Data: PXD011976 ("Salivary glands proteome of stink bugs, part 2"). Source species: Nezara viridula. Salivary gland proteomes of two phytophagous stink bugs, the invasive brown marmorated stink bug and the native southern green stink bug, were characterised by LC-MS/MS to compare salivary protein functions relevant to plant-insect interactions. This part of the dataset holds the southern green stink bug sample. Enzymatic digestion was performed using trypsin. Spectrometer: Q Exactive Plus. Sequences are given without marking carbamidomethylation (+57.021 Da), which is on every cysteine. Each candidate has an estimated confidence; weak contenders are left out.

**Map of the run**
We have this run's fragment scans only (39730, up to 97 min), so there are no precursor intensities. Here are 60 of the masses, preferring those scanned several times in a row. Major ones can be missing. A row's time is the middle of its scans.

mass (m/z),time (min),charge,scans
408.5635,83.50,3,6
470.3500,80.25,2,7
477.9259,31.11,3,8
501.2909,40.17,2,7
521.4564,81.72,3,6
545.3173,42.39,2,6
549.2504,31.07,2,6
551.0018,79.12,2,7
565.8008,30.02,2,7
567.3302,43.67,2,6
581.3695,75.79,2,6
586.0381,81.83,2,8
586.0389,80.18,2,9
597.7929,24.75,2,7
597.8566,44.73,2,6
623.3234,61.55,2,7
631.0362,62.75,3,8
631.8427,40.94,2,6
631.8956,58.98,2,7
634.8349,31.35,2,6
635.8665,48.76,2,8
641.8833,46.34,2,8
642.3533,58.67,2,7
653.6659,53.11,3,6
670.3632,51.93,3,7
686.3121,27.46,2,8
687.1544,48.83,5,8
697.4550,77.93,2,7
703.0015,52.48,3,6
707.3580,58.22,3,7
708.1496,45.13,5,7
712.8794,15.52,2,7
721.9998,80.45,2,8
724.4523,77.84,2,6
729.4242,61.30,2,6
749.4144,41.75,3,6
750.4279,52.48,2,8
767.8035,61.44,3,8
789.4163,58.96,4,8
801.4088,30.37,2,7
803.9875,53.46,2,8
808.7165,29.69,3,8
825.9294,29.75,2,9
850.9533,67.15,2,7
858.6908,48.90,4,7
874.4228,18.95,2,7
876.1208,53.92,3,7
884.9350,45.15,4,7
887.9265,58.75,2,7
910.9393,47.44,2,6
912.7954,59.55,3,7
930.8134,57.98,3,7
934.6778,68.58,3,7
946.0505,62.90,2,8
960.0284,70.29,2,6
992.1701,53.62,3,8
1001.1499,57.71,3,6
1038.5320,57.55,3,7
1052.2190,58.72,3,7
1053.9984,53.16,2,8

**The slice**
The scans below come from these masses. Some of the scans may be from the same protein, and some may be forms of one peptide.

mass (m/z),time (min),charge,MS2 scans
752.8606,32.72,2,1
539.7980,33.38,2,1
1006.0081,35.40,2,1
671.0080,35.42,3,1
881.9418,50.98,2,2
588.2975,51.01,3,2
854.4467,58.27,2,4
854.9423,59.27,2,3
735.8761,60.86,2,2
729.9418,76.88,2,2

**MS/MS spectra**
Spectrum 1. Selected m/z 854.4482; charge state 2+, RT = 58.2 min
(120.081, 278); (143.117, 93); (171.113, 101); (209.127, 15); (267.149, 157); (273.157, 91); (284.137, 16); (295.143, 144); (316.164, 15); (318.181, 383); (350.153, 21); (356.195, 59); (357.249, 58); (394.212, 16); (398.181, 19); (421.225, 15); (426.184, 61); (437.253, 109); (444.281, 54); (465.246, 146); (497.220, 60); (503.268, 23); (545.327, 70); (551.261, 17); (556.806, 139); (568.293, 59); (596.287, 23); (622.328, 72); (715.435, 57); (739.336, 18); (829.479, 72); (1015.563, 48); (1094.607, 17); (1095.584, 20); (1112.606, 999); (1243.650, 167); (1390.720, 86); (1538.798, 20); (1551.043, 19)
Best candidate: AVFFMPWNGITSPIK
Match confidence: confident
Source protein: GH26 domain-containing protein (NEZAVI_LOCUS687, A0A9P0E6F0)
Marked peaks:
120.081 F immonium
143.117 a2
171.113 b2
267.149 int(FF-CO)
284.137 int(PW)
295.143 int(FF)
318.181 b3
357.249 y3
394.212 int(VFF)
398.181 int(PWN)
426.184 int(FFM)
437.253 a4
444.281 y4
465.246 b4
545.327 y5
556.806 y10++
568.293 a5
596.287 b5
622.328 y11++
715.435 y7
829.479 y8
1015.563 y9
1094.607 y10-H2O
1095.584 y10-NH3
1112.606 y10
1243.650 y11
1390.720 y12

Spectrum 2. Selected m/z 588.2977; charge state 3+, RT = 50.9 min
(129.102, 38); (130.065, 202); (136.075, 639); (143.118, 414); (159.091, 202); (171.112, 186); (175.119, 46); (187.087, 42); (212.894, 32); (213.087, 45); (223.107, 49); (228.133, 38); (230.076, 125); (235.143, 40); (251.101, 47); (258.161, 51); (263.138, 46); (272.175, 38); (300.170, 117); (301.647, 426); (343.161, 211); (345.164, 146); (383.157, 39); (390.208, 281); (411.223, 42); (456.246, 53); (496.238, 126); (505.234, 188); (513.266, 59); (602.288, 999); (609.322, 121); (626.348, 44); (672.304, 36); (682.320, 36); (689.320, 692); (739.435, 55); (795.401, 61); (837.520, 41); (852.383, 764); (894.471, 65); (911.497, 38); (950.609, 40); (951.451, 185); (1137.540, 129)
Best candidate: GLDNLLWVYSPDQSR
Match confidence: leaning
Also possible: GLDNILWVYSPDQSR, doubtful
Source protein: GH26 domain-containing protein (NEZAVI_LOCUS687, A0A9P0E6F0)
Marked peaks (top candidate):
136.075 Y immonium
143.118 a2
159.091 W immonium
171.112 b2
175.119 y1
213.087 int(PD)
223.107 int(YS-CO)
228.133 int(NL)
230.076 int(DN)
235.143 int(VY-CO)
251.101 int(YS)
263.138 int(VY)
272.175 int(LW-CO)
300.170 int(LW)
301.647 y5++
343.161 int(LDN)
345.164 y6++
383.157 b4-NH3
390.208 y3
456.246 int(LDNL)
496.238 b5-NH3
505.234 y4
513.266 b5
602.288 y5
609.322 b6-NH3
626.348 b6
689.320 y6
795.401 b7-NH3
852.383 y7
894.471 b8-NH3
911.497 b8
951.451 y8
1137.540 y9

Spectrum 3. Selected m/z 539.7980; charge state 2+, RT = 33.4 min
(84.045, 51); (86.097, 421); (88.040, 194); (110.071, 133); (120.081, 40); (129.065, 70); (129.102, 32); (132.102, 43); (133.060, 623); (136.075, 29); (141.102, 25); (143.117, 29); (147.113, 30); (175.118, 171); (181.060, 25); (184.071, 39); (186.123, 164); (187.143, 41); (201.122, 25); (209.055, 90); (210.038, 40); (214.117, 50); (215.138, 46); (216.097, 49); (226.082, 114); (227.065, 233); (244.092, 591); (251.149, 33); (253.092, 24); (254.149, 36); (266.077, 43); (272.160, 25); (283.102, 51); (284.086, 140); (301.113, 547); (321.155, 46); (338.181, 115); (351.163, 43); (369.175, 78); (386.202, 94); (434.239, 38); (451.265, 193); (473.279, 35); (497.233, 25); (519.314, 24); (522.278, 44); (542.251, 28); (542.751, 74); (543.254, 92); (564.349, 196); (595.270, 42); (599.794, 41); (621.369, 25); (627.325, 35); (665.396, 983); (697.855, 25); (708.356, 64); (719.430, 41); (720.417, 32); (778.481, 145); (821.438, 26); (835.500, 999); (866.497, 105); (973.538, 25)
Best candidate: DQGITILYR
Match confidence: confident
Source protein: GH26 domain-containing protein (NEZAVI_LOCUS687, A0A9P0E6F0)
Marked peaks:
84.045 Q-NH3 immonium
86.097 L/I immonium
88.040 a1
136.075 Y immonium
175.118 y1
187.143 int(IT-CO)
215.138 int(IT)
216.097 a2
226.082 b2-H2O
227.065 b2-NH3
244.092 b2
254.149 int(GIT-H2O)
272.160 int(GIT)
283.102 b3-H2O
284.086 b3-NH3
301.113 b3
321.155 y2-NH3
338.181 y2
434.239 y3-NH3
451.265 y3
473.279 y8-H2O++
497.233 b5-H2O
564.349 y4
665.396 y5
778.481 y6
835.500 y7

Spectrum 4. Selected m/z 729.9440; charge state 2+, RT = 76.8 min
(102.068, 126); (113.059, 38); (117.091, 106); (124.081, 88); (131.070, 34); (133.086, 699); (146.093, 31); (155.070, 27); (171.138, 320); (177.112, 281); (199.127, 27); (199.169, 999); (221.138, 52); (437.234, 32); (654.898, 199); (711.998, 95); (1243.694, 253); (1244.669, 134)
Best candidate: unassigned

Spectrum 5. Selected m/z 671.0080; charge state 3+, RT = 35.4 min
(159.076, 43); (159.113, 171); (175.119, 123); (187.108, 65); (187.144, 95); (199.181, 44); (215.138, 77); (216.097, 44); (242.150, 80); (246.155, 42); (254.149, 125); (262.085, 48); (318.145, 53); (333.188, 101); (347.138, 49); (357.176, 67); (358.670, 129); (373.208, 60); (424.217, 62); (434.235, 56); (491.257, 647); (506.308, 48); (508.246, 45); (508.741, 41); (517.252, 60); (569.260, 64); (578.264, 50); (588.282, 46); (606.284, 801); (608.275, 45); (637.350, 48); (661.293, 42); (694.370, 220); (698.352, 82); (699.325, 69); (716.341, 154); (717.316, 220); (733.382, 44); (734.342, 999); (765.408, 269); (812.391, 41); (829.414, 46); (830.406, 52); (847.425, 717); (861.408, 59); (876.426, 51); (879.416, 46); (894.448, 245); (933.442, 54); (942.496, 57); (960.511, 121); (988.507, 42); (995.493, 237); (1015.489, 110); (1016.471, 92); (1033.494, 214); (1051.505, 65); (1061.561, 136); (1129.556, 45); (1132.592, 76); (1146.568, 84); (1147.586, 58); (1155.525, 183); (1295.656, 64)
Best candidate: GTLTNTQYATILQDGTSAR
Match confidence: confident
Source protein: GH26 domain-containing protein (NEZAVI_LOCUS687, A0A9P0E6F0)
Marked peaks:
159.076 b2
175.119 y1
187.144 int(TL-CO)
215.138 int(TL)
216.097 int(TN)
242.150 int(LQ)
246.155 y2
254.149 b3-H2O
333.188 y3
357.176 int(LQD)
358.670 y7-H2O++
373.208 b4
424.217 y8++
434.235 y4
491.257 y5
606.284 y6
698.352 b7-H2O
699.325 b7-NH3
717.316 y7-NH3
734.342 y7
829.414 y8-H2O
830.406 y8-NH3
847.425 y8
861.408 b8-H2O
879.416 b8
942.496 y9-H2O
960.511 y9
1033.494 b10-H2O
1051.505 b10
1061.561 y10
1132.592 y11
1146.568 b11-H2O
1295.656 y12

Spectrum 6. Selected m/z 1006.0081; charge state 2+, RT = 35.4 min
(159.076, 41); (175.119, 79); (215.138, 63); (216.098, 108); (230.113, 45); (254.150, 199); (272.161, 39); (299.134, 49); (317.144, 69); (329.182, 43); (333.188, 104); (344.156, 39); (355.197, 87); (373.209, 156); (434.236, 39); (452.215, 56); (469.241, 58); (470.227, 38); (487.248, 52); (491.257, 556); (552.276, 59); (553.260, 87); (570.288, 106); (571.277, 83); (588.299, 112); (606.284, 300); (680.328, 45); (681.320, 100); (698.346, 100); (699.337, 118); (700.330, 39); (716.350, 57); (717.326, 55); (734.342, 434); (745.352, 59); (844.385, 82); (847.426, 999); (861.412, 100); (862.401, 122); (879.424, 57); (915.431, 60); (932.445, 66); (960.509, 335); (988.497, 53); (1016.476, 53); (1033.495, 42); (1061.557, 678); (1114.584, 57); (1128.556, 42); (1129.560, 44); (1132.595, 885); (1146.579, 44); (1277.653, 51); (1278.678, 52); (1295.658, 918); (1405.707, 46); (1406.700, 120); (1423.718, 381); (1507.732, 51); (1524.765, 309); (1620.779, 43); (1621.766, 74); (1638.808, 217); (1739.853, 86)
The same neutral mass as scan 5, in a different charge state and at about the same time. Shared peaks include scan 5's y5, y6, y7, y8, y9, y10, y11 and y12.
Best candidate: GTLTNTQYATILQDGTSAR
Match confidence: confident
Source protein: GH26 domain-containing protein (NEZAVI_LOCUS687, A0A9P0E6F0)
Marked peaks:
159.076 b2
175.119 y1
215.138 int(TL)
216.098 int(TN)
230.113 int(TQ)
254.150 b3-H2O
272.161 b3
299.134 int(TNT-H2O)
317.144 int(TNT)
329.182 int(LTN)
333.188 y3
344.156 int(NTQ)
355.197 b4-H2O
373.209 b4
434.236 y4
469.241 b5-H2O
470.227 b5-NH3
487.248 b5
491.257 y5
570.288 b6-H2O
571.277 b6-NH3
588.299 b6
606.284 y6
698.346 b7-H2O
699.337 b7-NH3
716.350 b7
734.342 y7
847.426 y8
861.412 b8-H2O
862.401 b8-NH3
879.424 b8
932.445 b9-H2O
960.509 y9
1033.495 b10-H2O
1061.557 y10
1114.584 y11-H2O
1132.595 y11
1146.579 b11-H2O
1295.658 y12
1406.700 y13-NH3
1423.718 y13
1507.732 y14-NH3
1524.765 y14
1621.766 y15-NH3
1638.808 y15
1739.853 y16

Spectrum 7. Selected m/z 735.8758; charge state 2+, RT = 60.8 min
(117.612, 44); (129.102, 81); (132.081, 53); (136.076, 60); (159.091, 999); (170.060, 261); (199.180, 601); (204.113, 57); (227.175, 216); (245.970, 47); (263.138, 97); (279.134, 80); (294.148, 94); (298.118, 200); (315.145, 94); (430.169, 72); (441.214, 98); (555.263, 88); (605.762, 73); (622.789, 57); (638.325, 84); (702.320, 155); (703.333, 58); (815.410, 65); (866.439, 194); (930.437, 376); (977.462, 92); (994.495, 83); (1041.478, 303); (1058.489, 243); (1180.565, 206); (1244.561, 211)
Best candidate: LLWQDLFNFM(+15.99)K
Match confidence: confident
Source protein: GH26 domain-containing protein (NEZAVI_LOCUS687, A0A9P0E6F0)
Marked peaks:
129.102 y1-H2O
159.091 W immonium
199.180 a2
227.175 b2
294.148 y2
315.145 int(WQ)
430.169 int(WQD)
441.214 y3
555.263 y4
622.789 y9++
638.325 b5-H2O
702.320 y5
815.410 y6
866.439 y7-CH4SO
930.437 y7
994.495 y8-CH4SO
1041.478 y8-NH3
1058.489 y8
1244.561 y9

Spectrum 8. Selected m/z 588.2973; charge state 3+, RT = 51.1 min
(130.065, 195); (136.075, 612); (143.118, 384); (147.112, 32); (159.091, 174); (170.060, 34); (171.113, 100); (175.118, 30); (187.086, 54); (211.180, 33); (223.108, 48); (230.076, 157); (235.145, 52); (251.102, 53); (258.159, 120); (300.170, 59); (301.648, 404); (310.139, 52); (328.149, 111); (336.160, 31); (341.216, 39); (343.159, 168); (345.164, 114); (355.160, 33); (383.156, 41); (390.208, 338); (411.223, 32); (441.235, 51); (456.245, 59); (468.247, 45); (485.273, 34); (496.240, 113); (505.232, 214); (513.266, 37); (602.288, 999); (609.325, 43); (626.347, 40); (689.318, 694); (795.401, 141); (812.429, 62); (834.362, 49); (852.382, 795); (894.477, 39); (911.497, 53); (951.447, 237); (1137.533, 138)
Best candidate: GLDNLLWVYSPDQSR
Match confidence: leaning
Also possible: GLDNILWVYSPDQSR, doubtful
Source protein: GH26 domain-containing protein (NEZAVI_LOCUS687, A0A9P0E6F0)
Marked peaks (top candidate):
136.075 Y immonium
143.118 a2
159.091 W immonium
171.113 b2
175.118 y1
223.108 int(YS-CO)
230.076 int(DN)
251.102 int(YS)
300.170 int(LW)
301.648 y5++
336.160 y6-H2O++
341.216 int(NLL)
343.159 int(LDN)
345.164 y6++
383.156 b4-NH3
390.208 y3
456.245 int(LDNL)
485.273 a5
496.240 b5-NH3
505.232 y4
513.266 b5
602.288 y5
609.325 b6-NH3
626.347 b6
689.318 y6
795.401 b7-NH3
812.429 b7
852.382 y7
894.477 b8-NH3
911.497 b8
951.447 y8
1137.533 y9

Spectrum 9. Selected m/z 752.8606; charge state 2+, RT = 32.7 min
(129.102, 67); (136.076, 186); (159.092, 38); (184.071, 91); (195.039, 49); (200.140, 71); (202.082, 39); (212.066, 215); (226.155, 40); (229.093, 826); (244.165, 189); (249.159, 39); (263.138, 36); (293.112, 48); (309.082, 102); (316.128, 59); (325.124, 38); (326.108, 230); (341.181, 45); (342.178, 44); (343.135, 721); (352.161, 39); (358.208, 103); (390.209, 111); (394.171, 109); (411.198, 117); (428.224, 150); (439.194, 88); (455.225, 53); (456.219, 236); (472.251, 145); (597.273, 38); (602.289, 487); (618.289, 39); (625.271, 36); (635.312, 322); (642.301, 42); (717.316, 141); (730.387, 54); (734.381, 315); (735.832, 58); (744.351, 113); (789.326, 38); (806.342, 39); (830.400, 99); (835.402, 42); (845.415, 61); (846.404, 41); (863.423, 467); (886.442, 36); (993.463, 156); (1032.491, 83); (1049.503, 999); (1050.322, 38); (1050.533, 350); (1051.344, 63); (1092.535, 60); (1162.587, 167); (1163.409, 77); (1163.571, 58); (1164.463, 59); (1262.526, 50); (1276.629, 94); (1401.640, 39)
Best candidate: NNNIWEVYNNPK
Match confidence: confident
Source protein: GH26 domain-containing protein (NEZAVI_LOCUS687, A0A9P0E6F0)
Marked peaks:
129.102 y1-H2O
136.076 Y immonium
159.092 W immonium
212.066 b2-NH3
226.155 y2-H2O
229.093 b2
244.165 y2
263.138 int(VY)
316.128 int(WE)
325.124 b3-H2O
326.108 b3-NH3
341.181 y3-NH3
342.178 int(NNI)
343.135 b3
358.208 y3
428.224 a4
439.194 b4-NH3
455.225 y4-NH3
456.219 b4
472.251 y4
618.289 y5-NH3
625.271 b5-NH3
635.312 y5
642.301 b5
734.381 y6
744.351 precursor-NH3++
845.415 y7-H2O
846.404 y7-NH3
863.423 y7
1049.503 y8
1162.587 y9
1276.629 y10

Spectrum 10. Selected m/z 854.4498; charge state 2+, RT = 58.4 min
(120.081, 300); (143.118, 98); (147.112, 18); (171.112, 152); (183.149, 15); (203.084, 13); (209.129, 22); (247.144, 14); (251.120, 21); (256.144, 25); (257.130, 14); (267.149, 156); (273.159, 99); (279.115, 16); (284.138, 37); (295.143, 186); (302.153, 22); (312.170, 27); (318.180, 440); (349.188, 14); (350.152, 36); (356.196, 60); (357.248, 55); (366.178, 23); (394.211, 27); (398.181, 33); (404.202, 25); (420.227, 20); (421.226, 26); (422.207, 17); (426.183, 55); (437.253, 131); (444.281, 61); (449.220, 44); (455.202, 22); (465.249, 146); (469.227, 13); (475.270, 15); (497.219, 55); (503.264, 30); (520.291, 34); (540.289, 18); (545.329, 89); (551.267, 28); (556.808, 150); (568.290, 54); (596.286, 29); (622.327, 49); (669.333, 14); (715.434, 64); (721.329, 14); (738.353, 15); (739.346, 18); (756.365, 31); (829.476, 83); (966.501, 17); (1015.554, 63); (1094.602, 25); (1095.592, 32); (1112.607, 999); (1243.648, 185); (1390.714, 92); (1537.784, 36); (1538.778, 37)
Same precursor as scan 1 and at about the same time. The peaks in common include that scan's y7, y8, y9, y10, y10++, y11, y11++ and y12.
Best candidate: AVFFMPWNGITSPIK
Match confidence: confident
Source protein: GH26 domain-containing protein (NEZAVI_LOCUS687, A0A9P0E6F0)
Marked peaks:
120.081 F immonium
143.118 a2
147.112 y1
171.112 b2
247.144 int(VF)
251.120 int(FM-CO)
256.144 int(PW-CO)
267.149 int(FF-CO)
279.115 int(FM)
284.138 int(PW)
295.143 int(FF)
318.180 b3
357.248 y3
394.211 int(VFF)
398.181 int(PWN)
426.183 int(FFM)
437.253 a4
444.281 y4
455.202 int(PWNG)
465.249 b4
545.329 y5
556.808 y10++
568.290 a5
596.286 b5
622.327 y11++
669.333 int(PWNGIT)
715.434 y7
829.476 y8
1015.554 y9
1094.602 y10-H2O
1112.607 y10
1243.648 y11
1390.714 y12
1537.784 y13
1538.778 y13 M+1

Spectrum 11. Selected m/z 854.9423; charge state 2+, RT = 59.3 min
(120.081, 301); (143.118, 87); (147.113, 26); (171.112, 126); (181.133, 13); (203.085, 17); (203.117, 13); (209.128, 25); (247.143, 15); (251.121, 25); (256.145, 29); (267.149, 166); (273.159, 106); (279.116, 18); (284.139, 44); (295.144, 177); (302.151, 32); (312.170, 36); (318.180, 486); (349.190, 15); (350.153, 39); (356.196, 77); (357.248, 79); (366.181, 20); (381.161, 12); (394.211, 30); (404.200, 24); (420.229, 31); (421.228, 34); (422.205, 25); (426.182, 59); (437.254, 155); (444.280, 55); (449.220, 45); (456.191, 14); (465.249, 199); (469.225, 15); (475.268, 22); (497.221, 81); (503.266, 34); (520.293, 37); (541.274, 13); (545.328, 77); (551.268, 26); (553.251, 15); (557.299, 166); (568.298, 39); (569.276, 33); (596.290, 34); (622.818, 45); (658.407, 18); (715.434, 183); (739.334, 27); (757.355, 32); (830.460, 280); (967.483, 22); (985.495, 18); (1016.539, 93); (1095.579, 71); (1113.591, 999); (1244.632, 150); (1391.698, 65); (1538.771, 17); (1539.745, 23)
Against scan 10, the neutral mass is about 0.99 Da heavier. Shared peaks include scan 10's b3, b4, b5, y1, y3, y4, y5 and y7. Shifted by that mass, divided by the ion's charge: that scan's y8 to 830.460, y9 to 1016.539, y10 to 1113.591, y10++ to 557.299, y11 to 1244.632.
Best candidate: AVFFMPWN(+0.98)GITSPIK
Match confidence: confident
Source protein: GH26 domain-containing protein (NEZAVI_LOCUS687, A0A9P0E6F0)
Marked peaks:
120.081 F immonium
143.118 a2
147.113 y1
171.112 b2
247.143 int(VF)
251.121 int(FM-CO)
256.145 int(PW-CO)
267.149 int(FF-CO)
279.116 int(FM)
284.139 int(PW)
295.144 int(FF)
318.180 b3
357.248 y3
394.211 int(VFF)
426.182 int(FFM)
437.254 a4
444.280 y4
465.249 b4
545.328 y5
557.299 y10++
568.298 a5
596.290 b5
622.818 y11++
658.407 y6
715.434 y7
830.460 y8
1016.539 y9
1095.579 y10-H2O
1113.591 y10
1244.632 y11
1391.698 y12
1538.771 y13

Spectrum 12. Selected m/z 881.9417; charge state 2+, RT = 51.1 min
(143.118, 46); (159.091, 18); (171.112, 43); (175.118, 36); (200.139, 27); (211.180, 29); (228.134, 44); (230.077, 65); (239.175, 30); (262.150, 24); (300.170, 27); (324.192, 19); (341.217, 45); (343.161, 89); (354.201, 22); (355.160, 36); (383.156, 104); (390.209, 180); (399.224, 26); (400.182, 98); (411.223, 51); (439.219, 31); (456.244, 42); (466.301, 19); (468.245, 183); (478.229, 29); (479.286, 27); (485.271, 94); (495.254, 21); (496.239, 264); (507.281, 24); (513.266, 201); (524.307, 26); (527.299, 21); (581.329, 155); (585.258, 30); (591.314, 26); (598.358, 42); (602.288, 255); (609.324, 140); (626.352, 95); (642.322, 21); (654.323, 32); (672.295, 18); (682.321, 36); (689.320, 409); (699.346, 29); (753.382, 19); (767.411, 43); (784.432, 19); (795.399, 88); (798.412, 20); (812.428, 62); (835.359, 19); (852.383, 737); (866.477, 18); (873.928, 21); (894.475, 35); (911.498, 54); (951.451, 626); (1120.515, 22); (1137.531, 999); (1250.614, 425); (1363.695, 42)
Best candidate: GLDNLLWVYSPDQSR
Match confidence: leaning
Also possible: GLDNILWVYSPDQSR, doubtful
Source protein: GH26 domain-containing protein (NEZAVI_LOCUS687, A0A9P0E6F0)
Marked peaks (top candidate):
143.118 a2
159.091 W immonium
171.112 b2
175.118 y1
200.139 int(NL-CO)
228.134 int(NL)
230.077 int(DN)
262.150 y2
300.170 int(LW)
341.217 int(NLL)
343.161 int(LDN)
383.156 b4-NH3
390.209 y3
400.182 b4
456.244 int(LDNL)
485.271 a5
495.254 b5-H2O
496.239 b5-NH3
513.266 b5
527.299 int(NLLW)
585.258 y5-NH3
598.358 a6
602.288 y5
609.324 b6-NH3
626.352 b6
672.295 y6-NH3
689.320 y6
784.432 a7
795.399 b7-NH3
812.428 b7
835.359 y7-NH3
852.383 y7
894.475 b8-NH3
911.498 b8
951.451 y8
1137.531 y9
1250.614 y10
1363.695 y11

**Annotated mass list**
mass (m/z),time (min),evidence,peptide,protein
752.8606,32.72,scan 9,NNNIWEVYNNPK,GH26 domain-containing protein (A0A9P0E6F0)
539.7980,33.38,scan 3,DQGITILYR,GH26 domain-containing protein (A0A9P0E6F0)
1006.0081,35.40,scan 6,GTLTNTQYATILQDGTSAR,GH26 domain-containing protein (A0A9P0E6F0)
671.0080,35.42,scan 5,GTLTNTQYATILQDGTSAR,GH26 domain-containing protein (A0A9P0E6F0)
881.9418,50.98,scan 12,GLDNLLWVYSPDQSR (I or L uncertain),GH26 domain-containing protein (A0A9P0E6F0)
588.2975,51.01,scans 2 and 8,GLDNLLWVYSPDQSR (I or L uncertain),GH26 domain-containing protein (A0A9P0E6F0)
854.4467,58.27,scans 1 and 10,AVFFMPWNGITSPIK,GH26 domain-containing protein (A0A9P0E6F0)
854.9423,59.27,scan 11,AVFFMPWN(+0.98)GITSPIK,GH26 domain-containing protein (A0A9P0E6F0)
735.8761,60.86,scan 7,LLWQDLFNFM(+15.99)K,GH26 domain-containing protein (A0A9P0E6F0)
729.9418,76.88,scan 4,unassigned,-

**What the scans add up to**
- Scans 1, 2, 3, 5, 6, 7, 8, 9, 10, 11 and 12: 6 peptides of GH26 domain-containing protein (NEZAVI_LOCUS687, A0A9P0E6F0). These scans cover residues 165-183, 202-210, 241-251, 254-268 and 341-367 of its 374 residues.